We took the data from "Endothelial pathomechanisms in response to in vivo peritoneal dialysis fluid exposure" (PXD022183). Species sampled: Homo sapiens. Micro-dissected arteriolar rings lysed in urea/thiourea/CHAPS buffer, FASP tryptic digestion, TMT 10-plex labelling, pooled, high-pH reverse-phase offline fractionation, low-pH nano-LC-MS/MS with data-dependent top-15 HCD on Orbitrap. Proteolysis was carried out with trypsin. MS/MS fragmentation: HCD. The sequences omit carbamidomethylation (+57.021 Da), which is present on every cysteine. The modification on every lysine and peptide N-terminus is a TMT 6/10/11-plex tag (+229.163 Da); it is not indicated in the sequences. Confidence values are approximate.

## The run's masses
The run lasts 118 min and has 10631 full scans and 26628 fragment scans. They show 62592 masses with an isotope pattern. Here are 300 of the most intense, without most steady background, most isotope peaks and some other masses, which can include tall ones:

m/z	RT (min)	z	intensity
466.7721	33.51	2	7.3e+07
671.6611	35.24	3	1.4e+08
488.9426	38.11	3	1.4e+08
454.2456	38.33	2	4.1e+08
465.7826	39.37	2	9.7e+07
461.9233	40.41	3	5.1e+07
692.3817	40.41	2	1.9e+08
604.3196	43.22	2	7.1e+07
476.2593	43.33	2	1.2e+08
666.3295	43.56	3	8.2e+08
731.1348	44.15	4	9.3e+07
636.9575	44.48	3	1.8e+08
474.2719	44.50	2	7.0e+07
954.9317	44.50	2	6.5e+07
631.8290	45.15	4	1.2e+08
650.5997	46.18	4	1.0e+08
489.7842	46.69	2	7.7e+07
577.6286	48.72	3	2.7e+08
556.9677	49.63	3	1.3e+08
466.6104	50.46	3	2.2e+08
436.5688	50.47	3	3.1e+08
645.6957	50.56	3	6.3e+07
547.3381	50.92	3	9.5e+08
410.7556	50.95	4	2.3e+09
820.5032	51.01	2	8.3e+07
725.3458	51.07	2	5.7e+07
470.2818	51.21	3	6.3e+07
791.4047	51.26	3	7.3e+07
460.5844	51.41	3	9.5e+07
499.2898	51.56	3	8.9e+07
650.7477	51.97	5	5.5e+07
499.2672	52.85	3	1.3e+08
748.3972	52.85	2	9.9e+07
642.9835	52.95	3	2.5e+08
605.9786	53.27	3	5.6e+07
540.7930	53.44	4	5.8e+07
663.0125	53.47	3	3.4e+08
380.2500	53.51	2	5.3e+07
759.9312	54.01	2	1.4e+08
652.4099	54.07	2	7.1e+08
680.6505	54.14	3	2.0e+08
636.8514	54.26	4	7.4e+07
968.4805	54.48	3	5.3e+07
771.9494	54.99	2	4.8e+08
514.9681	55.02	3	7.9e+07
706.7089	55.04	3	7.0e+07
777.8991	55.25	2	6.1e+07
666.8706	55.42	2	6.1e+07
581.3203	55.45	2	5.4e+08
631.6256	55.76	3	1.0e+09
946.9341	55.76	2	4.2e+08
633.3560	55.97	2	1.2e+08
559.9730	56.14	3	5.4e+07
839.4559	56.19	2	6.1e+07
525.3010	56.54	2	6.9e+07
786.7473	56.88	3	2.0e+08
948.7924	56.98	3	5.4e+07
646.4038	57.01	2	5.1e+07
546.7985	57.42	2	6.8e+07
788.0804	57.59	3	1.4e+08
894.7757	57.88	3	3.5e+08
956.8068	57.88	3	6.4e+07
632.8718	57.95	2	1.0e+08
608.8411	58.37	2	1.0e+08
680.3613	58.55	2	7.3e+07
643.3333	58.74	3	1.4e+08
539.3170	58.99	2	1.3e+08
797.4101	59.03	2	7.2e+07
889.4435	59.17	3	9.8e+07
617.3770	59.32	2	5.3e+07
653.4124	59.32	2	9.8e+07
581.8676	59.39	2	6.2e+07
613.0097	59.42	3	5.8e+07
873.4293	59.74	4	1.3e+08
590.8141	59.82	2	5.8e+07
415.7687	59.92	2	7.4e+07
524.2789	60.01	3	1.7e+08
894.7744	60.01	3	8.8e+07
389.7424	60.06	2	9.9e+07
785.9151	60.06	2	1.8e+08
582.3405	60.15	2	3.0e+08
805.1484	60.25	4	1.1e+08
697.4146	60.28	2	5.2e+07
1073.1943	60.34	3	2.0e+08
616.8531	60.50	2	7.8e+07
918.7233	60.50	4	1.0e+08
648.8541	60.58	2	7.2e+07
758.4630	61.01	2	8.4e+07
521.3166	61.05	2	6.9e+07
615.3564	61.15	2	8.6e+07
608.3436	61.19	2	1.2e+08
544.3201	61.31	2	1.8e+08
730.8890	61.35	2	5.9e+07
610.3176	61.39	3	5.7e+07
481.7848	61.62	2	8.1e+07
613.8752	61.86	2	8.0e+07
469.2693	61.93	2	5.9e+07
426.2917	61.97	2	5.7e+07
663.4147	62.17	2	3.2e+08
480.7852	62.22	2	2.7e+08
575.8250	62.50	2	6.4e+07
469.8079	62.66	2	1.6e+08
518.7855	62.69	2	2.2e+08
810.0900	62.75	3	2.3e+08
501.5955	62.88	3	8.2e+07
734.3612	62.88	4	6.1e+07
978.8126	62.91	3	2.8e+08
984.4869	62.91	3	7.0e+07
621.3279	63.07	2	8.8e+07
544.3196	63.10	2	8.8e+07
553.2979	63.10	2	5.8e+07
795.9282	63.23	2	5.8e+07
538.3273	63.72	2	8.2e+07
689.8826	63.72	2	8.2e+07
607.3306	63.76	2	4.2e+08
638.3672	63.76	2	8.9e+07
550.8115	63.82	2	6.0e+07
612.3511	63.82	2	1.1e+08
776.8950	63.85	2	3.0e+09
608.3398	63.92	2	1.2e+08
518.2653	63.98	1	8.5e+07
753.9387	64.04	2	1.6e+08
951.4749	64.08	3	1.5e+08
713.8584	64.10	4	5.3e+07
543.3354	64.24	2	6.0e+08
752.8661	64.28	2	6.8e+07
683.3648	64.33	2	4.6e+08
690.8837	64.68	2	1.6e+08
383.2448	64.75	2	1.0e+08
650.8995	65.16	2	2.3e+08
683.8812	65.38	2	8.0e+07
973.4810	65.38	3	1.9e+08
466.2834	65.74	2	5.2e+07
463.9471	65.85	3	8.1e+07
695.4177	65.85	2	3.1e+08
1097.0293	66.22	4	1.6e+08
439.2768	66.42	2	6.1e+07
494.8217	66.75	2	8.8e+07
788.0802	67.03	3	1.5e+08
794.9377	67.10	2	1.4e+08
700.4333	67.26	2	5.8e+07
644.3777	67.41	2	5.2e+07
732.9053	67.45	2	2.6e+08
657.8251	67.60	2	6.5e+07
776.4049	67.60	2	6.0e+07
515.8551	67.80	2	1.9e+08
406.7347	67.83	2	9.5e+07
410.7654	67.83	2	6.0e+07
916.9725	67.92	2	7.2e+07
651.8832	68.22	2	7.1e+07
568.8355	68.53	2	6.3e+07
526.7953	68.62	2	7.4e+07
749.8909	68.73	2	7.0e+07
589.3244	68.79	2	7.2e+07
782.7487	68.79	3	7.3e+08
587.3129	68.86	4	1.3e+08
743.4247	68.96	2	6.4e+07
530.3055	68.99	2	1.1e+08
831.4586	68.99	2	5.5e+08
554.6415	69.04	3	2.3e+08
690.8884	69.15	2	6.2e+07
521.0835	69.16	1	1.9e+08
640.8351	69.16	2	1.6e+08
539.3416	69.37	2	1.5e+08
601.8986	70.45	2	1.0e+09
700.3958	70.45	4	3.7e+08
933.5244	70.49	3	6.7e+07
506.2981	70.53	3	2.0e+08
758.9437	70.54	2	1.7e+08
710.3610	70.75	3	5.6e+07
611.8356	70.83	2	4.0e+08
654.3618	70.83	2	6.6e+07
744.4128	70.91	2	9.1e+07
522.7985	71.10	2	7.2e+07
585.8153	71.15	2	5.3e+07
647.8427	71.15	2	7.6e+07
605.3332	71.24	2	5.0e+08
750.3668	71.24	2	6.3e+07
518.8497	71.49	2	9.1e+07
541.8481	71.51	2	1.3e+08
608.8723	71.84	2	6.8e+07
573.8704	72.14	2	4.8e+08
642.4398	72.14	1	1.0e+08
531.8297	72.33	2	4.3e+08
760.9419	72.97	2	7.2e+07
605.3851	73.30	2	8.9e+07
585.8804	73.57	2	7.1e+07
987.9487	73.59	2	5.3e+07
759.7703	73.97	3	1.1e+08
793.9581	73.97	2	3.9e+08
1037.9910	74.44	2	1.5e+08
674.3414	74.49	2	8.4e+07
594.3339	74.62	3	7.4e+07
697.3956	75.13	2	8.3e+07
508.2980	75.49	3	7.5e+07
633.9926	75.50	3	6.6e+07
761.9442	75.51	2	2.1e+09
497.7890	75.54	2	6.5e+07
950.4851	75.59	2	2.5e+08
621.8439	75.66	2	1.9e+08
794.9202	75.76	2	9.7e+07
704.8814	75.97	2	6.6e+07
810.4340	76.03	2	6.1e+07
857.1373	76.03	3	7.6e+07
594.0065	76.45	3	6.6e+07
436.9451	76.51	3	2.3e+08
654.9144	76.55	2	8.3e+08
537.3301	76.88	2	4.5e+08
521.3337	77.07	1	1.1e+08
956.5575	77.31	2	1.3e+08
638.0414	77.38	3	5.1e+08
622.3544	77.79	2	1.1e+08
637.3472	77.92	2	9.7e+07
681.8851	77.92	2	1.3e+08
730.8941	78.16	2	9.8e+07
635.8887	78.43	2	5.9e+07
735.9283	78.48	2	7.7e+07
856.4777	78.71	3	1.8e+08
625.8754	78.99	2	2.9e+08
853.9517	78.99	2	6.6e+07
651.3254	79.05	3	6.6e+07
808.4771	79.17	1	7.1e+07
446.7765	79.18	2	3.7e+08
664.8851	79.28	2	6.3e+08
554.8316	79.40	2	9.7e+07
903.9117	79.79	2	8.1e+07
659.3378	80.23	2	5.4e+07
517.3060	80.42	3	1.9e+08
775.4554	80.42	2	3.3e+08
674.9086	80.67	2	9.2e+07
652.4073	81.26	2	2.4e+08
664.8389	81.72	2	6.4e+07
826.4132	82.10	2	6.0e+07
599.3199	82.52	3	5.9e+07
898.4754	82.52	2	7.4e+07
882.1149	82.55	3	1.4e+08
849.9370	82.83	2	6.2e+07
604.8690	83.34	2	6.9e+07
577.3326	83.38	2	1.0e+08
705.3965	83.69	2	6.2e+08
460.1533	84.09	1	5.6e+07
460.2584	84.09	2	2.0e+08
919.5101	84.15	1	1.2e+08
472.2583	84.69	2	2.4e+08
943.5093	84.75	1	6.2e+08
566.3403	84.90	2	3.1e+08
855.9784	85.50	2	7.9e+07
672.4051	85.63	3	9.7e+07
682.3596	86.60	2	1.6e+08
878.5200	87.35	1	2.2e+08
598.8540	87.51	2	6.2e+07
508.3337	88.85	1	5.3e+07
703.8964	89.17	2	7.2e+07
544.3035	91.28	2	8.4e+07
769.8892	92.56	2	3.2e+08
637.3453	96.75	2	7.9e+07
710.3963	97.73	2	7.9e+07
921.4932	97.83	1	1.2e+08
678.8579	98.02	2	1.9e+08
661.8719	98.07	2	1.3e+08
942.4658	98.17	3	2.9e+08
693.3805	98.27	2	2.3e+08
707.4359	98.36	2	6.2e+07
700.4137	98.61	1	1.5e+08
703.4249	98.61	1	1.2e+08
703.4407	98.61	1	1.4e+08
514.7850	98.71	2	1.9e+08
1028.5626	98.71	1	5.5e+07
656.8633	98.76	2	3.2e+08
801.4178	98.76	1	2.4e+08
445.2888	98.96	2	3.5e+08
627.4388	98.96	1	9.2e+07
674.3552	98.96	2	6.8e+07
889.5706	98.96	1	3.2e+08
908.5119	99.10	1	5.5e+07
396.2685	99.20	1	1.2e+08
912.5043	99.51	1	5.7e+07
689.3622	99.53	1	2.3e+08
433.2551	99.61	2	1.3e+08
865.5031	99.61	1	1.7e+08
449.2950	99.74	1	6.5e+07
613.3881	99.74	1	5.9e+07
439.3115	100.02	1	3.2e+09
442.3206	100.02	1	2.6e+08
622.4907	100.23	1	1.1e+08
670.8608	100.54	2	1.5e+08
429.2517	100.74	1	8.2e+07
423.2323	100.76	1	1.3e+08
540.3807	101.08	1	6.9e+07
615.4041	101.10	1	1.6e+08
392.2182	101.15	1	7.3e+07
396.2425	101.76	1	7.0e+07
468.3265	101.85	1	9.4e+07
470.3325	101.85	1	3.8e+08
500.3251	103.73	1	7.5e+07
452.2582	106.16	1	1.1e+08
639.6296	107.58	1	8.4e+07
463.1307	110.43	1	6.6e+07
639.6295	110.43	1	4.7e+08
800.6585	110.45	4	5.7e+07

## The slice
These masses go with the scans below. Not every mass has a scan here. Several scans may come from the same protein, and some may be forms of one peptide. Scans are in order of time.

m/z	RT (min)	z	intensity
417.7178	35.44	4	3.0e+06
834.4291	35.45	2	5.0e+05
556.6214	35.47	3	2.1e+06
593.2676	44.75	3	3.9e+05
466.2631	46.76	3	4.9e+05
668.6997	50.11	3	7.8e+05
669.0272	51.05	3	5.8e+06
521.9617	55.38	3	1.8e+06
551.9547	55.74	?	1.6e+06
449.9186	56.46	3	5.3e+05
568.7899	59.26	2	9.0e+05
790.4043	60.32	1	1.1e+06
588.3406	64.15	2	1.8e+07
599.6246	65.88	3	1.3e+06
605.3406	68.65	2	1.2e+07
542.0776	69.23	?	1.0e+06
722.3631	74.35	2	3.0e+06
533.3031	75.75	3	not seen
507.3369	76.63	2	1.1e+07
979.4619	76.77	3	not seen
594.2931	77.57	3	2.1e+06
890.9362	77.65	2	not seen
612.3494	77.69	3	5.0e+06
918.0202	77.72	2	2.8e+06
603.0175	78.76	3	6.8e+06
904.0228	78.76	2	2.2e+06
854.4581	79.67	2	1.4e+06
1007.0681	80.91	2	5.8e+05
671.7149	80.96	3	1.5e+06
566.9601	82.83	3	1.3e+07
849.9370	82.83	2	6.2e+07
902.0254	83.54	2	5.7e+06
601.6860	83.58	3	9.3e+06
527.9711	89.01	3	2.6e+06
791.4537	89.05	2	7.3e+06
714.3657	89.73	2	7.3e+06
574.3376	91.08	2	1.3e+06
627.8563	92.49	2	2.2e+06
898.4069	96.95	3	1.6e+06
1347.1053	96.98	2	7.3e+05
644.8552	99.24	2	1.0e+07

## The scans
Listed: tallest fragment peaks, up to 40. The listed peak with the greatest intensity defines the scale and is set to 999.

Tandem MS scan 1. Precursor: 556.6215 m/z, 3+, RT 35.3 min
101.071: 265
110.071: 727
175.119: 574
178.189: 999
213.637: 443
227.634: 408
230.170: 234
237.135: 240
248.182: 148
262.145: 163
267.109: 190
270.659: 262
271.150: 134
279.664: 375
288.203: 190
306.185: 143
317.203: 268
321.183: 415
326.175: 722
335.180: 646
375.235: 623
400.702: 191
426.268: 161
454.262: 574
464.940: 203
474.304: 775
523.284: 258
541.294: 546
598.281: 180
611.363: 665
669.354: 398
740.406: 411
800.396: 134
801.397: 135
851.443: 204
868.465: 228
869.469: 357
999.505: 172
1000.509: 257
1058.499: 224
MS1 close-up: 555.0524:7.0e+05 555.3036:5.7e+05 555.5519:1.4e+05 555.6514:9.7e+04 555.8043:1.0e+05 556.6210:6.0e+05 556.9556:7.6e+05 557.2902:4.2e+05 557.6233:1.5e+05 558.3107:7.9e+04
Labelled peaks:
101.07: immonium Q
110.07: immonium H
175.12: y1
227.63: b2++
230.17: intact tag
237.14: HV internal
262.15: b3-H2O++
267.11: EH internal
271.15: b3++
288.20: y2
306.19: y5++
317.20: b1
326.18: b4-H2O++
335.18: b4++
375.24: y3
400.70: b5++
426.27: a2
454.26: b2
474.30: y4
523.28: b3-H2O
541.29: b3
611.36: y5
669.35: b4
740.41: y6
800.40: b5
801.40: b5 13C
851.44: y7-NH3
868.47: y7
999.51: y8
Rank 1: SHSQMQEHVSLR
Est. probability: 0.99
Source protein: Collagen alpha-1(VI) chain (COL6A1, P12109)

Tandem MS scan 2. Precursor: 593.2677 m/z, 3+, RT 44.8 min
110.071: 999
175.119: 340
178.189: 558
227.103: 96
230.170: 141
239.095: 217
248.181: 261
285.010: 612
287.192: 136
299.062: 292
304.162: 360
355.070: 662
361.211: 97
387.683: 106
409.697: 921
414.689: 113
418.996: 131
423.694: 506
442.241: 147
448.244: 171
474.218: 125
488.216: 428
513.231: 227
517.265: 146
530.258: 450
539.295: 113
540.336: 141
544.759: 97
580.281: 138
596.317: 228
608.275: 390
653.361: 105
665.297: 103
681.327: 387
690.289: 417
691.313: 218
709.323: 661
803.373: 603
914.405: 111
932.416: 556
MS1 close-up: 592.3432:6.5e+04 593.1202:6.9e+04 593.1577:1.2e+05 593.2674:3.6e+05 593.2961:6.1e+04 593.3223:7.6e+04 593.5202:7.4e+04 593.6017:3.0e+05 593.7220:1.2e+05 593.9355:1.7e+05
Labelled peaks:
110.07: immonium H
175.12: y1
227.10: PE internal
230.17: intact tag
304.16: y2
361.21: b1
414.69: b5-H2O++
423.69: b5++
448.24: b2
488.22: b6++
513.23: y4-NH3
530.26: y4
544.76: b7++
580.28: a3
608.28: b3
681.33: a4
690.29: y5
691.31: b4-H2O
709.32: b4
803.37: y6
914.41: y7-H2O
932.42: y7
Rank 1: MSCTHELCPEER
Est. probability: 0.99
Source protein: Nck-associated protein 1 (NCKAP1, Q9Y2A7)

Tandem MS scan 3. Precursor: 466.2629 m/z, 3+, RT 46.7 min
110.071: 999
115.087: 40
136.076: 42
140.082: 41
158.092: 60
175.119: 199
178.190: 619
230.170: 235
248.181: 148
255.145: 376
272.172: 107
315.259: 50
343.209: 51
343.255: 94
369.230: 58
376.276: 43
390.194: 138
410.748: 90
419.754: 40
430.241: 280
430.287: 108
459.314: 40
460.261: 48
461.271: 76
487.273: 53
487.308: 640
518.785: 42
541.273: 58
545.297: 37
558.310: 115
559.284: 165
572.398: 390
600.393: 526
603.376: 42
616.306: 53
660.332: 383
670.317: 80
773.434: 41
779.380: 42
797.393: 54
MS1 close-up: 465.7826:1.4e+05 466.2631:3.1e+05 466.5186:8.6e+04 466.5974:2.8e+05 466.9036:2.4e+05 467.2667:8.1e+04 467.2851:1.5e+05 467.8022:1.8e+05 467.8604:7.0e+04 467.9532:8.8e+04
Labelled peaks:
110.07: immonium H
158.09: y1-NH3
175.12: y1
230.17: intact tag
255.15: y2-NH3
272.17: y2
315.26: a1
343.21: y3
343.26: b1
369.23: b5++
390.19: y7-H2O++
410.75: b6-H2O++
419.75: b6++
430.24: y4
430.29: b2
459.31: a3
460.26: prec-H2O+++
487.31: b3
518.79: b8-H2O++
541.27: y5-H2O
559.28: y5
572.40: a4
600.39: b4
660.33: y6
779.38: y7-H2O
797.39: y7
Rank 1: ISGLHTESAPR
Est. probability: 0.99
Source protein: Fatty acid synthase (FASN, P49327)

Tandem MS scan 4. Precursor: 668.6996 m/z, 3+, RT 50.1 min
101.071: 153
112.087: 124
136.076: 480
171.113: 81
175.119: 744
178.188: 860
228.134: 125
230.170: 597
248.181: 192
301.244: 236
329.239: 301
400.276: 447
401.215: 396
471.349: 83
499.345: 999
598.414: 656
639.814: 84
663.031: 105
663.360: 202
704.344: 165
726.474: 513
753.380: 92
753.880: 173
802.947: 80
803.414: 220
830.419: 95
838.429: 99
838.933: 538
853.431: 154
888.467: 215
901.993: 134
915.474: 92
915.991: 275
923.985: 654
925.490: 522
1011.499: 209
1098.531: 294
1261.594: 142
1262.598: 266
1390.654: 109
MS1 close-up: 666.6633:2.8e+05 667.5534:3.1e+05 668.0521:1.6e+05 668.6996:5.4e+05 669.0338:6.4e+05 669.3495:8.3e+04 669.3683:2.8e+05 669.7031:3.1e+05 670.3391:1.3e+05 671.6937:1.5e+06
Labelled peaks:
101.07: immonium Q
112.09: immonium R-NH3
136.08: immonium Y
171.11: AV internal
175.12: y1
228.13: VQ internal
230.17: intact tag
301.24: a1
329.24: b1
400.28: b2
401.22: y3
471.35: a3
499.35: b3
598.41: b4
639.81: y11++
663.03: prec-NH3+++
663.36: prec-NH3+++ 13C
726.47: b5
753.38: y13++
838.43: y15++
853.43: y7-NH3
1011.50: y9-NH3
1098.53: y10-NH3
1261.59: y11-NH3
Rank 1: VAVVQYSGTGQQRPER
Est. probability: 0.90
Source protein: Collagen alpha-1(VI) chain (COL6A1, P12109)

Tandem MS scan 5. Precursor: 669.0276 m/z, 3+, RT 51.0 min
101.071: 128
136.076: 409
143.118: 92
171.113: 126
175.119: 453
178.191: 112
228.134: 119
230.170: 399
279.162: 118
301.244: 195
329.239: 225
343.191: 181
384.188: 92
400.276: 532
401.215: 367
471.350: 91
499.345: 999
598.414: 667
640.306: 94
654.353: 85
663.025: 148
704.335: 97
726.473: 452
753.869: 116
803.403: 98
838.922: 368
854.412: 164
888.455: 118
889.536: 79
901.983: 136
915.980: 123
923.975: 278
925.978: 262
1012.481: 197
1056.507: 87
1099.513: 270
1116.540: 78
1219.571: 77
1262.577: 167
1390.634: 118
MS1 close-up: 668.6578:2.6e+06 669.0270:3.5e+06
Against scan 4, this peptide measures about 0.98 Da heavier. Shared peaks include that scan's b1, b2, b3, b4, b5, y1 and y3. Shifted by that mass, divided by the ion's charge: scan 4's y11++ to 640.31, y13++ to 753.87, y15++ to 838.92.
Labelled peaks:
101.07: immonium Q
136.08: immonium Y
143.12: AV-CO internal
171.11: AV internal
175.12: y1
228.13: VQ internal
230.17: intact tag
279.16: y4++
301.24: a1
329.24: b1
343.19: y5++
384.19: y3-NH3
400.28: b2
401.22: y3
471.35: a3
499.35: b3
598.41: b4
640.31: y11++
663.03: prec-H2O+++
704.34: y12++
726.47: b5
753.87: y13++
803.40: y14++
838.92: y15++
854.41: y7-NH3
889.54: b6
915.98: b15++
1012.48: y9-NH3
1099.51: y10-NH3
1116.54: y10
1262.58: y11-NH3
1390.63: y12-NH3
Rank 1: VAVVQYSGTGQ(+0.98)QRPER
Est. probability: 0.60
Close rivals: VAVVQYSGTGQQ(+0.98)RPER (confidence 0.35)
These differ only in where the modification sits.
Source protein: Collagen alpha-1(VI) chain (COL6A1, P12109)

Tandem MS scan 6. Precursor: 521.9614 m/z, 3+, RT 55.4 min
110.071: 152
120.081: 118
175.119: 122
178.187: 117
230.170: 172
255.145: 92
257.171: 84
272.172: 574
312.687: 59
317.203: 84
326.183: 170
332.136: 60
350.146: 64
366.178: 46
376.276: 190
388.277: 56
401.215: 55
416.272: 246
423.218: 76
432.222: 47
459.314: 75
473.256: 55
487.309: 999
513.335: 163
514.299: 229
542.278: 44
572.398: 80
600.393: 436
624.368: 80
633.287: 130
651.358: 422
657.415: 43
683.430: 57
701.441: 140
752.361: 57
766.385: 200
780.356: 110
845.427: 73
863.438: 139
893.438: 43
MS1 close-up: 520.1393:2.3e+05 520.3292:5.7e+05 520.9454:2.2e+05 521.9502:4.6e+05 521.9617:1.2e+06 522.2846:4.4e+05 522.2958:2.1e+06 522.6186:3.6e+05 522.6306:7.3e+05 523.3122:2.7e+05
Labelled peaks:
110.07: immonium H
175.12: y1
230.17: intact tag
255.15: y2-NH3
272.17: y2
317.20: b1
326.18: y5++
350.15: PDH internal
366.18: DHL internal
388.28: a2
401.22: y3
416.27: b2
423.22: y7-H2O++
432.22: y7++
459.31: a3
487.31: b3
514.30: y4
572.40: a4
600.39: b4
651.36: y5
683.43: b5-H2O
701.44: b5
766.39: y6
845.43: y7-H2O
863.44: y7
Rank 1: SVAITPDHLEPR
Est. probability: 0.99
Source protein: Collagen alpha-1(VI) chain (COL6A1, P12109)

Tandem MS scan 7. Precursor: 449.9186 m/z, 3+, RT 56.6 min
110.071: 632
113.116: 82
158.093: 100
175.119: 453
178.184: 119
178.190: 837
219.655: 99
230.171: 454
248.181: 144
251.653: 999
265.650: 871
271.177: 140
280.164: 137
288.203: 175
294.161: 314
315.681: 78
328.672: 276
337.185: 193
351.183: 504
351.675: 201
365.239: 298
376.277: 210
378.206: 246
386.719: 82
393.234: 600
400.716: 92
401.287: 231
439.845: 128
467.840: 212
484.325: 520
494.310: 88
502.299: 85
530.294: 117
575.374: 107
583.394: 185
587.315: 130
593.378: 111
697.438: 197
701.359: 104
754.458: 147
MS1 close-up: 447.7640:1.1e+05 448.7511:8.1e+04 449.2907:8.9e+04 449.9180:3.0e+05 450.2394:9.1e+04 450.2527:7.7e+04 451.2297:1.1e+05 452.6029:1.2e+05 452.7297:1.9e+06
Labelled peaks:
110.07: immonium H
158.09: y1-NH3
175.12: y1
230.17: intact tag
265.65: b2++
271.18: y2-NH3
288.20: y2
294.16: b3++
351.18: b4++
365.24: a1
393.23: b1
400.72: b5++
401.29: y3
484.33: y4-CH4SO
502.30: a2
530.29: b2
583.39: y5-CH4SO
587.32: b3
697.44: y6-CH4SO
701.36: b4
754.46: y7-CH4SO
Rank 1: YHGNVM(+15.99)LLR
Est. probability: 0.99
Source protein: Fatty acid synthase (FASN, P49327)

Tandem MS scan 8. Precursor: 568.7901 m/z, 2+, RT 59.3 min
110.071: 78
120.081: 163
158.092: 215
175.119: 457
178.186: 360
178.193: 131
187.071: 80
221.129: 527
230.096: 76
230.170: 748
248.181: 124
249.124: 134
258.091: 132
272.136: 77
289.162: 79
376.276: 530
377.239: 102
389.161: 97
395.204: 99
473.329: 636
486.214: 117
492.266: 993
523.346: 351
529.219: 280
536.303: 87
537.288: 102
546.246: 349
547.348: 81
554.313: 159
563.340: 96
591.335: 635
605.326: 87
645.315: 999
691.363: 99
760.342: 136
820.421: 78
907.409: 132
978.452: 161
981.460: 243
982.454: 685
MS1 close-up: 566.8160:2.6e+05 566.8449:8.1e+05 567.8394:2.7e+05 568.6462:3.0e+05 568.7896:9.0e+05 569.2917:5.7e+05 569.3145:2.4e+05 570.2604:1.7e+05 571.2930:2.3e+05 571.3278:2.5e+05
Labelled peaks:
120.08: immonium F
158.09: y1-NH3
175.12: y1
230.10: PC-CO internal
230.17: intact tag
258.09: PC internal
272.14: y3-NH3
289.16: y3
377.24: b1
492.27: b2
529.22: y5-NH3
546.25: y5
563.34: a3
591.34: b3
645.32: y6
760.34: y7
Rank 1: FDVPCGGR
Est. probability: 0.99
Source protein: Collagen alpha-2(IV) chain (COL4A2, P08572)

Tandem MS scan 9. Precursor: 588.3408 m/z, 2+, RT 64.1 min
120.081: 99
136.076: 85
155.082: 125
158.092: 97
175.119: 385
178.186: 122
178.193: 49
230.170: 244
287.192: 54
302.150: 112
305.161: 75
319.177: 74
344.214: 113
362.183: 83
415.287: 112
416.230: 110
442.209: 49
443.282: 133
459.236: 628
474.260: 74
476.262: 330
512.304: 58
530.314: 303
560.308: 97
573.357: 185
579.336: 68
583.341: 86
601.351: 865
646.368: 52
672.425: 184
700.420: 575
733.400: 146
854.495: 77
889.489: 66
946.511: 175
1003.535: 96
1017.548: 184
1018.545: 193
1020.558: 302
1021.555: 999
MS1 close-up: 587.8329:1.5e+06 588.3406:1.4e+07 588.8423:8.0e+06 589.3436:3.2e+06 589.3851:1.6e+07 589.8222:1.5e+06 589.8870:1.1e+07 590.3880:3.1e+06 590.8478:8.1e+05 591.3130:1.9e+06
Labelled peaks:
120.08: immonium F
155.08: PG internal
158.09: y1-NH3
175.12: y1
230.17: intact tag
287.19: b1
302.15: PGF internal
305.16: y2-NH3
344.21: b2
362.18: y3-NH3
415.29: a3
443.28: b3
459.24: y4-NH3
476.26: y4
512.30: b4-H2O
530.31: b4
573.36: a5
579.34: prec-H2O++
583.34: b5-H2O
601.35: b5
646.37: y6
672.43: a6
700.42: b6
733.40: y7
854.50: b8
889.49: y9
Rank 1: GGVSAVPGFR
Est. probability: 0.99
Source protein: Collagen alpha-2(IV) chain (COL4A2, P08572)

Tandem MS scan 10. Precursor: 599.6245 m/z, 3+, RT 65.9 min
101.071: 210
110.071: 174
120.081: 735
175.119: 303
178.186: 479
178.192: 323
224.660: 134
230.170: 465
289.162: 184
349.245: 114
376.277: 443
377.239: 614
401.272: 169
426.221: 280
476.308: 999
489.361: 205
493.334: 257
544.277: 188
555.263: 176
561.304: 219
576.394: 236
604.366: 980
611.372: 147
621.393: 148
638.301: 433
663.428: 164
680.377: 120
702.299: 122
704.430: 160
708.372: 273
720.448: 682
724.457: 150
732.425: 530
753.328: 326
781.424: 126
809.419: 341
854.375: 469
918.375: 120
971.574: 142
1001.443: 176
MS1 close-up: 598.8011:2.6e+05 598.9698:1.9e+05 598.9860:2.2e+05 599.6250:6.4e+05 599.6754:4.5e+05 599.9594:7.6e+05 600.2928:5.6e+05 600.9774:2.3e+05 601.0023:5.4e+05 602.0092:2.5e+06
Labelled peaks:
101.07: immonium Q
110.07: immonium H
120.08: immonium F
175.12: y1
230.17: intact tag
289.16: y2
349.25: a1
377.24: b1
426.22: y3
476.31: b2
555.26: y4
604.37: b3
638.30: y5-CH4SO
702.30: y5
704.43: a4
732.43: b4
753.33: y6-CH4SO
854.38: y7-CH4SO
918.38: y7
1001.44: y8-CH4SO
Rank 1: FVQQFTDM(+15.99)EHNR
Est. probability: 0.99
Source protein: Fatty acid synthase (FASN, P49327)

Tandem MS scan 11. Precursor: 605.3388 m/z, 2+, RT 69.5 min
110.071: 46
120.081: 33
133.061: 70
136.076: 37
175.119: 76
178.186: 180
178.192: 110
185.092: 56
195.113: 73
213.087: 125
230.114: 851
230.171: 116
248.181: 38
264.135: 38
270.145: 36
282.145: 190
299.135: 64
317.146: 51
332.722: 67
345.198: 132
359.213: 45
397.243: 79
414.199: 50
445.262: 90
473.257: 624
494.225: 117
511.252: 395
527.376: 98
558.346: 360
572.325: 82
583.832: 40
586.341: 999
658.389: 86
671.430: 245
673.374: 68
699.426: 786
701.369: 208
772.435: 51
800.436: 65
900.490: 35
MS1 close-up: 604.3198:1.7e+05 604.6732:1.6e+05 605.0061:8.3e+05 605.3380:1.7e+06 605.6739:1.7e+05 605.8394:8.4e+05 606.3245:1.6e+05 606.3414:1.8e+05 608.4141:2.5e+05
Labelled peaks:
133.06: y1
185.09: PS internal
195.11: PP internal
213.09: y2-NH3
230.11: y2
230.17: intact tag
264.14: PPS-H2O internal
282.15: PPS internal
299.14: y3-H2O
317.15: y3
345.20: b1
414.20: y4
445.26: a2
473.26: b2
494.23: y5-NH3
511.25: y5
558.35: a3
586.34: b3
671.43: a4
699.43: b4
Rank 1: DQLLPPSPN
Est. probability: 0.99
Source protein: Collagen alpha-1(VI) chain (COL6A1, P12109)

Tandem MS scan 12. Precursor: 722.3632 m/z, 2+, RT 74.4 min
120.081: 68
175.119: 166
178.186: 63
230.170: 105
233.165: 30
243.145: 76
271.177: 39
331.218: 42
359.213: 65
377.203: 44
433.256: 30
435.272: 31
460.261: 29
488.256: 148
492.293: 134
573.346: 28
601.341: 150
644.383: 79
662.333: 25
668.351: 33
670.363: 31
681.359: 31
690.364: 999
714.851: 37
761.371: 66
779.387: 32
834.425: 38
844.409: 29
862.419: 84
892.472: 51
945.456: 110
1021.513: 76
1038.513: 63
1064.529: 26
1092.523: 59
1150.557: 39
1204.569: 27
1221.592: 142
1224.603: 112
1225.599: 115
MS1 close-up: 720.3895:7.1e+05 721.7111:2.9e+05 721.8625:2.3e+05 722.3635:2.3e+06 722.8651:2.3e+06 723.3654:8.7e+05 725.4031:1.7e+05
Labelled peaks:
120.08: immonium F
175.12: y1
230.17: intact tag
271.18: y2-NH3
331.22: a1
359.21: b1
435.27: y3
460.26: a2
488.26: b2
573.35: a3
601.34: b3
690.36: prec-CH4SO++
761.37: b4
779.39: y6-CH4SO
834.43: a5
844.41: b5-H2O
862.42: b5
892.47: y7-CH4SO
945.46: b6-CH4SO
1021.51: y8-CH4SO
1092.52: b7-CH4SO
Rank 1: EELCTM(+15.99)FIR
Est. probability: 0.99
Source protein: Apolipoprotein B-100 (APOB, P04114)

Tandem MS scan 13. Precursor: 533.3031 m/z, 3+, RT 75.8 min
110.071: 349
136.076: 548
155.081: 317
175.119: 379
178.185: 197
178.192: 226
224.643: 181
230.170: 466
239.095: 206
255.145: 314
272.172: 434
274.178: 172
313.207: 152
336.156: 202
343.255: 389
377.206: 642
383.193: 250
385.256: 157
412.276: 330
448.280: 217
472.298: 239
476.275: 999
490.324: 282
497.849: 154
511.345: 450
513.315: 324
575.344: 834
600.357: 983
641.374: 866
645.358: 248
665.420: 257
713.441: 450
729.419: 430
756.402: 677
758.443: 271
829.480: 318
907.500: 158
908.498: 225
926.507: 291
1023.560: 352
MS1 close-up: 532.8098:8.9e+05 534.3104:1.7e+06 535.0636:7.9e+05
Labelled peaks:
155.08: PG internal
175.12: y1
230.17: intact tag
255.15: y2-NH3
272.17: y2
377.21: b1
383.19: PGLD internal
385.26: y3
412.28: b2-CH4SO
448.28: a2
476.28: b2
511.35: b3-CH4SO
513.32: y4
575.34: b3
641.37: y6
665.42: b5-CH4SO
729.42: b5
756.40: y7
908.50: y9-H2O
926.51: y9
1023.56: y10
Rank 1: M(+15.99)VVPGLDGAQIPR
Est. probability: 0.99
Source protein: Fatty acid synthase (FASN, P49327)

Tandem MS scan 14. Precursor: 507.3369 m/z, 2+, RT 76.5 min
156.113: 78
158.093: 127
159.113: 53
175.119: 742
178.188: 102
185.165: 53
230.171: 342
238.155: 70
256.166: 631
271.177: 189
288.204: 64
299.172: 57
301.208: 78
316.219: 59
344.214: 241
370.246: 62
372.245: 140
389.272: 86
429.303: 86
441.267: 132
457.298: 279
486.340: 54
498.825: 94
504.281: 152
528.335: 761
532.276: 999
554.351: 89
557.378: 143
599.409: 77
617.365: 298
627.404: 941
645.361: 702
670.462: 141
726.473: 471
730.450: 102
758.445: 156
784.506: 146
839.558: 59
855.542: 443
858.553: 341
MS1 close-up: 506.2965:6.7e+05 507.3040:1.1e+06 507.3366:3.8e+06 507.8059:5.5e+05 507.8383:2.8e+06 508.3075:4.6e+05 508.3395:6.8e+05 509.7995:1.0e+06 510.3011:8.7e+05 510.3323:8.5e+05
Labelled peaks:
158.09: y1-NH3
175.12: y1
230.17: intact tag
271.18: y2-NH3
288.20: y2
316.22: a1
344.21: b1
370.25: y3-NH3
429.30: a2
457.30: b2
486.34: y4
498.83: prec-NH3++
528.34: b3
557.38: y5
599.41: a4
627.40: b4
670.46: y6
726.47: b5
839.56: b6
Rank 1: NLAVVLR
Est. probability: 0.99
Source protein: Fatty acid synthase (FASN, P49327)

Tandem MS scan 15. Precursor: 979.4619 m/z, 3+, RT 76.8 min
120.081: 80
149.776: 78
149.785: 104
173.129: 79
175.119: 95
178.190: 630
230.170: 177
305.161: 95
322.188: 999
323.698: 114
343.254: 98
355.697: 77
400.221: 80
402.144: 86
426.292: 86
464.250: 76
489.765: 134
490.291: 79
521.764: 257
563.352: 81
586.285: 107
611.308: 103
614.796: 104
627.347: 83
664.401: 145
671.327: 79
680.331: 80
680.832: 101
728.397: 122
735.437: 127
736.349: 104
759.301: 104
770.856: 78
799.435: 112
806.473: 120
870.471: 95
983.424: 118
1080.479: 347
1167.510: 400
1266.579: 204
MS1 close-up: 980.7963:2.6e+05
Labelled peaks:
120.08: immonium F
175.12: y1
230.17: intact tag
305.16: y2-NH3
322.19: y2
343.25: b1
355.70: b4-H2O++
400.22: b5++
402.14: PGSC internal
426.29: b2-CH4SO
464.25: b7++
490.29: b2
521.76: b8++
563.35: b3-CH4SO
586.29: b9++
614.80: b10++
627.35: b3
664.40: b4-CH4SO
728.40: b4
735.44: b5-CH4SO
770.86: b14-NH3++
799.44: b5
806.47: b6-CH4SO
870.47: b6
983.42: y8
1080.48: y9
1167.51: y10
1266.58: y11
Rank 1: LM(+15.99)HTAAGDEGGGQSLVSPGSCLEDFR
Est. probability: 0.99
Source protein: Collagen alpha-2(IV) chain (COL4A2, P08572)

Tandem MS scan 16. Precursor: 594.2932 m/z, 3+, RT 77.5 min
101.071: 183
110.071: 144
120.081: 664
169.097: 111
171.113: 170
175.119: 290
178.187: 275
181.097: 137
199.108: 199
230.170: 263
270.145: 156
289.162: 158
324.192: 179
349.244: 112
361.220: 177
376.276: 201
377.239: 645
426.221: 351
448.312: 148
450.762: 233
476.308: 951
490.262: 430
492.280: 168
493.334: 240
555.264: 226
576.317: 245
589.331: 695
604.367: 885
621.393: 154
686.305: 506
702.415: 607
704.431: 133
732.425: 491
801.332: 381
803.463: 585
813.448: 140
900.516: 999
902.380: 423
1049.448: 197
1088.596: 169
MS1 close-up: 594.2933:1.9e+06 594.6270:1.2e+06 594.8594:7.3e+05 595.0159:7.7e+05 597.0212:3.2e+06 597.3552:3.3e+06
Compared with scan 10, this peptide measures about 15.99 Da lighter. Shared peaks include that scan's b1, b2, b3, b4, y1, y2, y3 and y4. Moved by the same mass: that scan's y5 to 686.31, y7 to 902.38.
Labelled peaks:
101.07: immonium Q
110.07: immonium H
120.08: immonium F
175.12: y1
230.17: intact tag
289.16: y2
349.24: a1
377.24: b1
426.22: y3
448.31: a2
476.31: b2
555.26: y4
604.37: b3
686.31: y5
704.43: a4
732.43: b4
801.33: y6
902.38: y7
1049.45: y8
Rank 1: FVQQFTDMEHNR
Est. probability: 0.99
Source protein: Fatty acid synthase (FASN, P49327)

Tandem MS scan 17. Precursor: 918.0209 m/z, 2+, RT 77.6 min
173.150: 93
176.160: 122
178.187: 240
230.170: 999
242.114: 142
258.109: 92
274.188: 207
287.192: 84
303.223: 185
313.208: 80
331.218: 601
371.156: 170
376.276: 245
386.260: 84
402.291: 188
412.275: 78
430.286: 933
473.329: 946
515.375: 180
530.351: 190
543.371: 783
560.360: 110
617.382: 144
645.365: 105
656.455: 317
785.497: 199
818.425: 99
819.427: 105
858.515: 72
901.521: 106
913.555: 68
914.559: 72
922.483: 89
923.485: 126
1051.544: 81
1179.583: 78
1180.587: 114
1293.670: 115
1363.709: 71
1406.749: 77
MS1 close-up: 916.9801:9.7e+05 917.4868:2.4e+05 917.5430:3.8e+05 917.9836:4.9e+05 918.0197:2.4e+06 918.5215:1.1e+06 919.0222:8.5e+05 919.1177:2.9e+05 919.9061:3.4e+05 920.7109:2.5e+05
Labelled peaks:
230.17: intact tag
242.11: GSP internal
258.11: EQ internal
303.22: a1
331.22: b1
376.28: y1
402.29: a2
412.28: b2-H2O
430.29: b2
473.33: y2
515.38: a3
543.37: b3
560.36: y3
617.38: y4
656.46: b4
785.50: b5
818.43: y5-NH3
819.43: y5-NH3 13C
913.56: b6
914.56: b6 13C
922.48: y6
1179.58: y8
1180.59: y8 13C
Rank 1: TVIIEQSW(+31.99)GSPK
Est. probability: 0.90
Source protein: 60 kDa heat shock protein, mitochondrial (HSPD1, P10809)

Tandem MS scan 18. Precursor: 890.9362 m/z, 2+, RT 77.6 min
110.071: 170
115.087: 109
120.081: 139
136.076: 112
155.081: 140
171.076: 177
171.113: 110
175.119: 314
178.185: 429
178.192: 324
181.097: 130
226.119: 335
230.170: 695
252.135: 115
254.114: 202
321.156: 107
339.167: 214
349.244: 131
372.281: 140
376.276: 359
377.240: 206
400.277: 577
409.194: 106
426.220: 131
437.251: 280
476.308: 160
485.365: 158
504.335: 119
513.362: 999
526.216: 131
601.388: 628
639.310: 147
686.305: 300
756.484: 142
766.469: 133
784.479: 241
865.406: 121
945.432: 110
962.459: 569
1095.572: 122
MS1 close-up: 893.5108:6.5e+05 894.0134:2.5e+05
Same neutral mass as scan 16, at another charge and at about the same time. The peaks in common include that scan's b1, b2, y1, y3 and y5.
Labelled peaks:
110.07: immonium H
120.08: immonium F
175.12: y1
230.17: intact tag
349.24: a1
377.24: b1
409.19: y3-NH3
426.22: y3
476.31: b2
686.31: y5
1095.57: b7
Rank 1: FVQQFTDMEHNR
Est. probability: 0.75
Source protein: Fatty acid synthase (FASN, P49327), if the peptide is right

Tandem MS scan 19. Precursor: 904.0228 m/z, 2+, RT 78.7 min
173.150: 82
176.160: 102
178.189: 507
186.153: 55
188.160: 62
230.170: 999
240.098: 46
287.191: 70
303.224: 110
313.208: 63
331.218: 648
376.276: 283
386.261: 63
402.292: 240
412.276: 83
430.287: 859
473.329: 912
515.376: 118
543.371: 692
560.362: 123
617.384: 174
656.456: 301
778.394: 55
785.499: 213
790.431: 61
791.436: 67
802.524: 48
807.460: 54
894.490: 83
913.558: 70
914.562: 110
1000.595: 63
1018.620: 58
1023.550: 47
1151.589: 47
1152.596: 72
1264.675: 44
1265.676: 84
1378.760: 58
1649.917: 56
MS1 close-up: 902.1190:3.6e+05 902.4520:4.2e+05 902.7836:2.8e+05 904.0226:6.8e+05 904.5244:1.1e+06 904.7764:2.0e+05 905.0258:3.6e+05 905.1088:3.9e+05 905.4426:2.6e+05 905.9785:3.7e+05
Compared with scan 17, this peptide measures about 28.00 Da lighter. The peaks in common include scan 17's b3, b4, b5, b6, y1, y2, y3 and y4. Moved by the same mass: scan 17's y6 to 894.49, y8 to 1151.59.
Labelled peaks:
230.17: intact tag
303.22: a1
331.22: b1
376.28: y1
402.29: a2
412.28: b2-H2O
430.29: b2
473.33: y2
515.38: a3
543.37: b3
560.36: y3
617.38: y4
656.46: b4
785.50: b5
790.43: y5-NH3
807.46: y5
894.49: y6
913.56: b6
1000.60: b7
1151.59: y8
1264.68: y9
Rank 1: TVIIEQSW(+3.99)GSPK
Est. probability: 0.90
Source protein: 60 kDa heat shock protein, mitochondrial (HSPD1, P10809)

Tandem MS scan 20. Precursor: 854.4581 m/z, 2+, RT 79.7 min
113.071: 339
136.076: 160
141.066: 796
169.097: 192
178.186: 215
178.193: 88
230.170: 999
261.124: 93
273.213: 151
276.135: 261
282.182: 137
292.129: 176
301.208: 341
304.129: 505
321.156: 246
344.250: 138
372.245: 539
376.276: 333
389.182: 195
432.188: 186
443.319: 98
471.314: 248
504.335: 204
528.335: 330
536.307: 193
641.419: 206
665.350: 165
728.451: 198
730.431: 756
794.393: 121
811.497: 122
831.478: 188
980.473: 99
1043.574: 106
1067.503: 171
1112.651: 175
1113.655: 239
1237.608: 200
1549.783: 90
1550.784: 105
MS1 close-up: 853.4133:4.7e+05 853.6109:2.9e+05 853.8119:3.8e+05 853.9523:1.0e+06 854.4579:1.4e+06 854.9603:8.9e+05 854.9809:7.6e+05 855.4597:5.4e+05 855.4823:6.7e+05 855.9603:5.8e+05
Labelled peaks:
230.17: intact tag
273.21: a1
301.21: b1
344.25: a2
372.25: b2
376.28: y1
443.32: a3
471.31: b3
528.34: b4
536.31: y2
641.42: b5
665.35: y3
728.45: b6
794.39: y4
980.47: y5
1043.57: b8
1067.50: y6
1237.61: y8
Rank 1: AAVGLSWEECK
Est. probability: 0.99
Source protein: Fatty acid synthase (FASN, P49327)

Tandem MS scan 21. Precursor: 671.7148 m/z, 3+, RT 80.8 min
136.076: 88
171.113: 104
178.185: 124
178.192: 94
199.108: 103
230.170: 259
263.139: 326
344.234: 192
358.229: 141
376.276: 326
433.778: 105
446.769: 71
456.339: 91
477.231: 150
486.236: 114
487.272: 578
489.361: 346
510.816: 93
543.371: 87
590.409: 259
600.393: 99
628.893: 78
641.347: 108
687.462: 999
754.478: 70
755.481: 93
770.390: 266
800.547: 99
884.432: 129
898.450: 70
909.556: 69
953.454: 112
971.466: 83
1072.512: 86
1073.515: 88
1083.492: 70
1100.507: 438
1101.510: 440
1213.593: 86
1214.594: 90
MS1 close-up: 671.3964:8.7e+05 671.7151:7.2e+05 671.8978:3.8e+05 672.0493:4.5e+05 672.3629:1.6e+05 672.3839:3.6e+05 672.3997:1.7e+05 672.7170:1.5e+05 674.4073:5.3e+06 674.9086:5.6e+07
Labelled peaks:
171.11: PT-CO internal
199.11: PT internal
230.17: intact tag
344.23: y4++
358.23: b1
376.28: y1
487.27: b2
489.36: y2
590.41: y3
641.35: b4
687.46: y4
770.39: b5
800.55: y5
884.43: b6
953.45: b7-H2O
971.47: b7
1072.51: a8
1073.52: a8 13C
1083.49: b8-NH3
1100.51: b8
1101.51: b8 13C
1213.59: b9
1214.59: b9 13C
Rank 1: QEPGENSEILPTLK
Est. probability: 0.99
Source protein: Glutathione peroxidase 3 (GPX3, P22352)

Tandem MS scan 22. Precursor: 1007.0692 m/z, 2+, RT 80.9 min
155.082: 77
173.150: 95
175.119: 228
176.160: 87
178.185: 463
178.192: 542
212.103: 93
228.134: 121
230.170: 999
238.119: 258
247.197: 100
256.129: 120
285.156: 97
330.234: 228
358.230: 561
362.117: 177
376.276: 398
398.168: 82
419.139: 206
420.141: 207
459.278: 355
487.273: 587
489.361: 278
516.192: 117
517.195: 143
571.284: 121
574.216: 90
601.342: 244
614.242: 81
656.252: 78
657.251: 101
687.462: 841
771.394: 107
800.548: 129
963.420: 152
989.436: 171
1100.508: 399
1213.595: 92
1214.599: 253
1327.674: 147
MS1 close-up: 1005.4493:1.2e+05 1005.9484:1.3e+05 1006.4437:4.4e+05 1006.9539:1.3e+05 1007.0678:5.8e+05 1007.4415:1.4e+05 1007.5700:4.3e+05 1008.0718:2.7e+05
Same neutral mass as scan 21, at another charge and at about the same time. The peaks in common include scan 21's b1, b2, b8, b9, y1, y2, y4 and y5.
Labelled peaks:
155.08: PG internal
230.17: intact tag
330.23: a1
358.23: b1
376.28: y1
398.17: PGEN internal
459.28: a2
487.27: b2
489.36: y2
614.24: PGENSE internal
687.46: y4
800.55: y5
1100.51: b8
1213.60: b9
Rank 1: QEPGENSEILPTLK
Est. probability: 0.99
Source protein: Glutathione peroxidase 3 (GPX3, P22352)

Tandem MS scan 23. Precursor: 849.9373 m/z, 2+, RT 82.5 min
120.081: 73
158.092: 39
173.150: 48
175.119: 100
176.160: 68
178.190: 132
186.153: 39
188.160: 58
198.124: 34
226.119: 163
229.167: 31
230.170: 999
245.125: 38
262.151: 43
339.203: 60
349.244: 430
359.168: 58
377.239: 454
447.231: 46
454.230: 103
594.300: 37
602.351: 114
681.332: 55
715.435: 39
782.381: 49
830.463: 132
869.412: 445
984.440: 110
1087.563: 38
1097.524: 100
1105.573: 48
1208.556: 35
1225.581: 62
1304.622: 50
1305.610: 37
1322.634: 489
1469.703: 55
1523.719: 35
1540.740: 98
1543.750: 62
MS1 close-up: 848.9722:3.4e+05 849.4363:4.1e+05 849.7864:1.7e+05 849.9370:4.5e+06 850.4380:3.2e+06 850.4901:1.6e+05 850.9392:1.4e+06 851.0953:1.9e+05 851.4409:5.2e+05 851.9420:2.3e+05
Labelled peaks:
120.08: immonium F
158.09: y1-NH3
175.12: y1
198.12: PQ-CO internal
226.12: PQ internal
230.17: intact tag
245.13: y2-NH3
262.15: y2
339.20: PQL internal
349.24: a1
359.17: y3-NH3
377.24: b1
447.23: y4
454.23: PQLD internal
594.30: y5
602.35: b3
681.33: y6
715.44: b4
782.38: y7
830.46: b5
869.41: y8
984.44: y9
1087.56: b8-H2O
1097.52: y10
1105.57: b8
1208.56: y11-NH3
1225.58: y11
1304.62: y12-H2O
1305.61: y12-NH3
1322.63: y12
Rank 1: FPQLDSTSFANSR
Est. probability: 0.99
Source protein: Fatty acid synthase (FASN, P49327)

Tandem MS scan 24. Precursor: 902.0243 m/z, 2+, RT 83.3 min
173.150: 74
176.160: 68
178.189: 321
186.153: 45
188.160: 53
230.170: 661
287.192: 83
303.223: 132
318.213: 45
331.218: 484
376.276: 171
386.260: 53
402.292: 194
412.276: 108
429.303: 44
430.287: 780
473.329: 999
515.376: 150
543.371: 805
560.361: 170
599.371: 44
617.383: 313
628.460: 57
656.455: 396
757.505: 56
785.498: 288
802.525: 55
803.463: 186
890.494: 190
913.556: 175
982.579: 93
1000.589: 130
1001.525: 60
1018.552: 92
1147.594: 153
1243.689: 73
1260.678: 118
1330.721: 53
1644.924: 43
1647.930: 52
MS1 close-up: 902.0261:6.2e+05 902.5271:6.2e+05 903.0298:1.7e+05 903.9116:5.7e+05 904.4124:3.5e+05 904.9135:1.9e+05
Against scan 19, this peptide measures about 4.00 Da lighter. Recurring here: that scan's b4, b5, b6, b7, y1, y2, y3 and y4. Moved by the same mass: that scan's y5 to 803.46, y6 to 890.49, y8 to 1147.59, y9 to 1260.68.
Labelled peaks:
230.17: intact tag
303.22: a1
331.22: b1
376.28: y1
402.29: a2
412.28: b2-H2O
430.29: b2
473.33: y2
515.38: a3
543.37: b3
560.36: y3
599.37: y4-H2O
617.38: y4
628.46: a4
656.46: b4
757.51: a5
785.50: b5
803.46: y5
890.49: y6
913.56: b6
982.58: b7-H2O
1000.59: b7
1001.53: y7-NH3
1018.55: y7
1147.59: y8
1243.69: b9
1260.68: y9
1330.72: b10
Rank 1: TVIIEQSWGSPK
Est. probability: 0.99
Source protein: 60 kDa heat shock protein, mitochondrial (HSPD1, P10809)

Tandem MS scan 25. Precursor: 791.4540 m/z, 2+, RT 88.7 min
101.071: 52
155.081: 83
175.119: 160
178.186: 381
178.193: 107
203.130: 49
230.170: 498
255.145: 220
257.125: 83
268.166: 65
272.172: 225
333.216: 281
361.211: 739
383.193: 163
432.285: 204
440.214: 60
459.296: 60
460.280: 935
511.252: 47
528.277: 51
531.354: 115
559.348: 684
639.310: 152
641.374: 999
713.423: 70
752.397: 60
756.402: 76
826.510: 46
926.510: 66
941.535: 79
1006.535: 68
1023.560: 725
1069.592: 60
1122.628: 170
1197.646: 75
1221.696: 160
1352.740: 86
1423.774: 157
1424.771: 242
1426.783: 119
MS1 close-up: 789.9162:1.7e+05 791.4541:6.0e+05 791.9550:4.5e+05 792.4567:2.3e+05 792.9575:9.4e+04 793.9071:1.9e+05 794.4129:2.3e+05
Against scan 13, the neutral mass is about 15.99 Da lighter. The peaks in common include scan 13's y1, y2, y6, y7, y9 and y10. Shifted by that mass: scan 13's b1 to 361.21, b2 to 460.28, b3 to 559.35, b5 to 713.42.
Labelled peaks:
101.07: immonium Q
155.08: PG internal
175.12: y1
230.17: intact tag
255.15: y2-NH3
257.13: GAQ internal
268.17: PGL internal
272.17: y2
333.22: a1
361.21: b1
383.19: PGLD internal
432.29: a2
440.21: PGLDG internal
460.28: b2
511.25: PGLDGA internal
531.35: a3
559.35: b3
641.37: y6
713.42: b5
756.40: y7
826.51: b6
926.51: y9
941.54: b7
1006.54: y10-NH3
1023.56: y10
1069.59: b9
1122.63: y11
1197.65: b10
1221.70: y12
Rank 1: MVVPGLDGAQIPR
Est. probability: 0.99
Source protein: Fatty acid synthase (FASN, P49327)

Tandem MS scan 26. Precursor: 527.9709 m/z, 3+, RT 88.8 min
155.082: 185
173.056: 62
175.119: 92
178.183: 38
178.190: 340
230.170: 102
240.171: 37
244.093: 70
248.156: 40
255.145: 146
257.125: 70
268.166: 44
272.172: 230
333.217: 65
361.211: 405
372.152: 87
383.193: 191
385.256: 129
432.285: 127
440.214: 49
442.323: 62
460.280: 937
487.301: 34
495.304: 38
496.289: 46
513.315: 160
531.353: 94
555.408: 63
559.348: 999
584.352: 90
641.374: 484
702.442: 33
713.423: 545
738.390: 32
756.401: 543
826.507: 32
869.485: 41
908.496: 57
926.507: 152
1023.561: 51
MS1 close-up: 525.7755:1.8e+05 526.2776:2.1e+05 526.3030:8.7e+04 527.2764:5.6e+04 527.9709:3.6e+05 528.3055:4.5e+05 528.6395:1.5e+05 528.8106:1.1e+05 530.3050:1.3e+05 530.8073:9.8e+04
The same neutral mass as scan 25, in a different charge state and at about the same time. The peaks in common include that scan's b5, b6, y1, y2, y6, y7, y9 and y10.
Labelled peaks:
155.08: PG internal
173.06: DG internal
175.12: y1
230.17: intact tag
244.09: DGA internal
255.15: y2-NH3
257.13: GAQ internal
268.17: PGL internal
272.17: y2
333.22: a1
361.21: b1
372.15: DGAQ internal
383.19: PGLD internal
385.26: y3
432.29: a2
440.21: PGLDG internal
460.28: b2
495.30: y4-H2O
496.29: y4-NH3
513.32: y4
531.35: a3
559.35: b3
584.35: y5
641.37: y6
713.42: b5
738.39: y7-H2O
756.40: y7
826.51: b6
869.49: y8
908.50: y9-H2O
926.51: y9
1023.56: y10
Rank 1: MVVPGLDGAQIPR
Est. probability: 0.99
Source protein: Fatty acid synthase (FASN, P49327)

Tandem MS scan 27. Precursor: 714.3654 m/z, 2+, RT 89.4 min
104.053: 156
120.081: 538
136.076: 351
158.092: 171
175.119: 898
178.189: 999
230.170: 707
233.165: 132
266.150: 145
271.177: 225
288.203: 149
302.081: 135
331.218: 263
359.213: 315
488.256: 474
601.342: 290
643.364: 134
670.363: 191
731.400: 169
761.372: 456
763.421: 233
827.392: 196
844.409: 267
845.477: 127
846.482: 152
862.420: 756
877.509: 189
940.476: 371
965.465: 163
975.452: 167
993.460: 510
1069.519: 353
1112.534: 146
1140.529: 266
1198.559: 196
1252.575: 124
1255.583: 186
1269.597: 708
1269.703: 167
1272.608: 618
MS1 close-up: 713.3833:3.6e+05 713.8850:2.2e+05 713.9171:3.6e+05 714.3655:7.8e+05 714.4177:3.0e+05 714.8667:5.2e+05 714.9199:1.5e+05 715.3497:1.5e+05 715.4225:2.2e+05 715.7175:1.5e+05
Against scan 12, the neutral mass is about 16.00 Da lighter. Recurring here: that scan's b1, b2, b3, b4, b5 and y1.
Labelled peaks:
104.05: immonium M
120.08: immonium F
158.09: y1-NH3
175.12: y1
230.17: intact tag
271.18: y2-NH3
288.20: y2
331.22: a1
359.21: b1
488.26: b2
601.34: b3
761.37: b4
827.39: y6
844.41: b5-H2O
862.42: b5
940.48: y7
965.47: a6
975.45: b6-H2O
993.46: b6
1069.52: y8
1112.53: a7
1140.53: b7
Rank 1: EELCTMFIR
Est. probability: 0.99
Source protein: Apolipoprotein B-100 (APOB, P04114)

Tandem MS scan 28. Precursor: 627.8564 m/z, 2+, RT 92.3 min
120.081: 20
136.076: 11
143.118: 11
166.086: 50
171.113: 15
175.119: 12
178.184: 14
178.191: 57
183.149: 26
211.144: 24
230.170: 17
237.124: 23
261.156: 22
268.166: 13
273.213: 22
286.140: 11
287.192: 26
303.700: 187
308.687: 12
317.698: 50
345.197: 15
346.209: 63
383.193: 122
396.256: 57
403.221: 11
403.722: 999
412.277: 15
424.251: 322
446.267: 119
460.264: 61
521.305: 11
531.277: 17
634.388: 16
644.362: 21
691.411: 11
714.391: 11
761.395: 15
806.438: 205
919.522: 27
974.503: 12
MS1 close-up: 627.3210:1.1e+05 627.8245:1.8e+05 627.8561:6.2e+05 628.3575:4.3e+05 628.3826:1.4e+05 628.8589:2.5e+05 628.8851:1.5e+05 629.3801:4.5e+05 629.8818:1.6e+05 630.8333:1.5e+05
Labelled peaks:
120.08: immonium F
143.12: LG-CO internal
166.09: y1
171.11: LG internal
183.15: PL-CO internal
211.14: PL internal
230.17: intact tag
237.12: y2
268.17: PLG internal
286.14: LGD internal
287.19: b1
346.21: b5++
383.19: PLGD internal
396.26: a2
403.72: b6++
424.25: b2
460.26: b7++
521.31: b3
634.39: b4
691.41: b5
806.44: b6
919.52: b7
Rank 1: GHPLGDIVAF
Est. probability: 0.99
Source protein: Fatty acid synthase (FASN, P49327)

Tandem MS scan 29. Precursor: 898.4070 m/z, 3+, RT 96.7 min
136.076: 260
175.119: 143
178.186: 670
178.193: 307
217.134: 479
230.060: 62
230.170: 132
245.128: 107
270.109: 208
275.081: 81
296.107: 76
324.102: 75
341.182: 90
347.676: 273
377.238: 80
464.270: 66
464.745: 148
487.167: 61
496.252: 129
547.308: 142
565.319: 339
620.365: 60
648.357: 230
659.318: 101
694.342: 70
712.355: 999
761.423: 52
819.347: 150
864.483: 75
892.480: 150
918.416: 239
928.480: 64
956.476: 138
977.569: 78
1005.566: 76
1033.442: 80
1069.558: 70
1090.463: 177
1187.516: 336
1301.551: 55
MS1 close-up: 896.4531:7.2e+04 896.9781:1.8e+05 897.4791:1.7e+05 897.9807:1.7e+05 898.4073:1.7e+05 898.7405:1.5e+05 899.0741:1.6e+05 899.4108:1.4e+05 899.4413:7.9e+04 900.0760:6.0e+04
Labelled peaks:
136.08: immonium Y
175.12: y1
230.17: intact tag
245.13: y2-NH3
270.11: PGD internal
275.08: CN internal
296.11: YC-CO internal
324.10: YC internal
377.24: b1
464.27: b2
487.17: CYY internal
496.25: y4
547.31: b3-H2O
565.32: b3
648.36: b4-CH4SO
659.32: y5
694.34: b4-H2O
712.36: b4
819.35: y6
892.48: b6-CH4SO
918.42: y7
928.48: a6
956.48: b6
1005.57: b7-CH4SO
1033.44: y8
1069.56: b7
1090.46: y9
1187.52: y10
1301.55: y11
Rank 1: FSTM(+15.99)PFLYCNPGDVCYYASR
Est. probability: 0.99
Source protein: Collagen alpha-2(IV) chain (COL4A2, P08572)

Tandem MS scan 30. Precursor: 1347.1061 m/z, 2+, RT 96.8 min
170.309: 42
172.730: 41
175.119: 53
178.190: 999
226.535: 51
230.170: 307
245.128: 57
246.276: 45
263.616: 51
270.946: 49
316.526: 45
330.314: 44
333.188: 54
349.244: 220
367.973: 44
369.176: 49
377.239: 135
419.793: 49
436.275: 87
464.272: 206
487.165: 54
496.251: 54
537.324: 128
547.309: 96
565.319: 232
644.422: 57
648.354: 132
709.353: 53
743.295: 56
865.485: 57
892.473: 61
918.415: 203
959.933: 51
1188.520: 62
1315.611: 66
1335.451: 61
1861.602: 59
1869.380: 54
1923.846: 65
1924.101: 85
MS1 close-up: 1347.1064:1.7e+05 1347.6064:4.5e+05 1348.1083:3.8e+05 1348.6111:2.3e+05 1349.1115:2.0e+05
Same neutral mass as scan 29, at another charge and at about the same time. Recurring here: scan 29's b1, b2, b3, y1, y4 and y7.
Labelled peaks:
175.12: y1
230.17: intact tag
245.13: y2-NH3
333.19: y3
349.24: a1
369.18: PGDV internal
377.24: b1
436.28: a2
464.27: b2
487.17: CYY internal
496.25: y4
537.32: a3
547.31: b3-H2O
565.32: b3
648.35: b4-CH4SO
892.47: b6-CH4SO
918.42: y7
Rank 1: FSTM(+15.99)PFLYCNPGDVCYYASR
Est. probability: 0.90
Source protein: Collagen alpha-2(IV) chain (COL4A2, P08572)

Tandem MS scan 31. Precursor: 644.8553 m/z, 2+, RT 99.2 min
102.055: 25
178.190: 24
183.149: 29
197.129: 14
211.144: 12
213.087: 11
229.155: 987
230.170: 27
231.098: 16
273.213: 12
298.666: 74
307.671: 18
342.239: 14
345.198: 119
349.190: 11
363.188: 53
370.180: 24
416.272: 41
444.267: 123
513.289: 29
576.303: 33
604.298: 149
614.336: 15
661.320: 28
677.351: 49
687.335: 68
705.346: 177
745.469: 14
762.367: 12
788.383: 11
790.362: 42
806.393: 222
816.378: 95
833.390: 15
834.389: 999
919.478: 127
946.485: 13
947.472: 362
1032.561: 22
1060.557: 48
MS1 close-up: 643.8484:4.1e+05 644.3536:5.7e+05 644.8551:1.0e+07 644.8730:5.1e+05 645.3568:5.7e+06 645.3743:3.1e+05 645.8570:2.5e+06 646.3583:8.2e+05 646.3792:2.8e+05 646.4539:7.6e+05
Labelled peaks:
102.06: immonium E
211.14: y2-H2O
213.09: TE-H2O internal
229.16: y2
230.17: intact tag
231.10: TE internal
342.24: y3
345.20: b1
416.27: a2
444.27: b2
576.30: a3
604.30: b3
677.35: a4
687.34: b4-H2O
705.35: b4
806.39: a5
816.38: b5-H2O
834.39: b5
919.48: a6
947.47: b6
1032.56: a7
1060.56: b7
Rank 1: DVCTELLPL
Est. probability: 0.99
Source protein: Carbonyl reductase [NADPH] 1 (CBR1, P16152)

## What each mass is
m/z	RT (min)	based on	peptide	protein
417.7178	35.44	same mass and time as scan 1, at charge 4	SHSQMQEHVSLR	COL6A1
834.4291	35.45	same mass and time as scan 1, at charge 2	SHSQMQEHVSLR	COL6A1
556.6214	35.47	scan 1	SHSQMQEHVSLR	COL6A1
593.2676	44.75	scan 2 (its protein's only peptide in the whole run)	MSCTHELCPEER	NCKAP1 (rests on one peptide)
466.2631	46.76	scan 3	ISGLHTESAPR	FASN
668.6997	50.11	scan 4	VAVVQYSGTGQQRPER	COL6A1
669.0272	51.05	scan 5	VAVVQYSGTGQ(+0.98)QRPER (site uncertain)	COL6A1
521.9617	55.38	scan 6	SVAITPDHLEPR	COL6A1
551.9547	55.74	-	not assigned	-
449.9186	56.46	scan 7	YHGNVM(+15.99)LLR	FASN
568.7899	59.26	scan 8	FDVPCGGR	COL4A2
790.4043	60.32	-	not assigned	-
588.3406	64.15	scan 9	GGVSAVPGFR	COL4A2
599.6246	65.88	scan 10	FVQQFTDM(+15.99)EHNR	FASN
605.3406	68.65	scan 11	DQLLPPSPN	COL6A1
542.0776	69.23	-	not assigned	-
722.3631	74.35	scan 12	EELCTM(+15.99)FIR	APOB
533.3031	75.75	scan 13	M(+15.99)VVPGLDGAQIPR	FASN
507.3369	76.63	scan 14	NLAVVLR	FASN
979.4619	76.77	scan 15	LM(+15.99)HTAAGDEGGGQSLVSPGSCLEDFR	COL4A2
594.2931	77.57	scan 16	FVQQFTDMEHNR	FASN
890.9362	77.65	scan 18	FVQQFTDMEHNR (uncertain)	FASN, if the peptide is right
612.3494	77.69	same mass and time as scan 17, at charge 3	TVIIEQSW(+31.99)GSPK	HSPD1
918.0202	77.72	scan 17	TVIIEQSW(+31.99)GSPK	HSPD1
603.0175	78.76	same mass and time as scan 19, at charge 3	TVIIEQSW(+3.99)GSPK	HSPD1
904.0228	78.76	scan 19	TVIIEQSW(+3.99)GSPK	HSPD1
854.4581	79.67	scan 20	AAVGLSWEECK	FASN
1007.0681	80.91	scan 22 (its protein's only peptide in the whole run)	QEPGENSEILPTLK	GPX3 (rests on one peptide)
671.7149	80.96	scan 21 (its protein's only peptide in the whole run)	QEPGENSEILPTLK	GPX3 (rests on one peptide)
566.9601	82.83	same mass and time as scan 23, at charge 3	FPQLDSTSFANSR	FASN
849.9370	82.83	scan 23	FPQLDSTSFANSR	FASN
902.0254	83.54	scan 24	TVIIEQSWGSPK	HSPD1
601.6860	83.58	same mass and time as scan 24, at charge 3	TVIIEQSWGSPK	HSPD1
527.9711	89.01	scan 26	MVVPGLDGAQIPR	FASN
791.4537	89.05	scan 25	MVVPGLDGAQIPR	FASN
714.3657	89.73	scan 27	EELCTMFIR	APOB
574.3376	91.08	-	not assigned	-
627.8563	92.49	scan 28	GHPLGDIVAF	FASN
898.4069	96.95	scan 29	FSTM(+15.99)PFLYCNPGDVCYYASR	COL4A2
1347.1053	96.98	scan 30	FSTM(+15.99)PFLYCNPGDVCYYASR	COL4A2
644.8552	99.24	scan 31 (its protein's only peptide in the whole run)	DVCTELLPL	CBR1 (rests on one peptide)

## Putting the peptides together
- Scans 1, 4, 5, 6 and 11: 4 peptides of Collagen alpha-1(VI) chain (COL6A1, P12109). These scans cover residues 188-199, 666-677, 712-720 and 873-888 of its 1028 residues.
- Scans 3, 7, 10, 13, 14, 16, 20, 23, 25, 26 and 28: 8 peptides of Fatty acid synthase (FASN, P49327). These scans cover residues 621-631, 1094-1104, 1159-1171, 1350-1359, 1712-1724, 1970-1976, 2371-2382 and 2439-2447 of its 2511 residues. Scan 18 may belong here too.
- Scans 8, 9, 15, 29 and 30: 4 peptides of Collagen alpha-2(IV) chain (COL4A2, P08572). These scans cover residues 38-45, 1443-1452, 1541-1560 and 1626-1651 of its 1712 residues.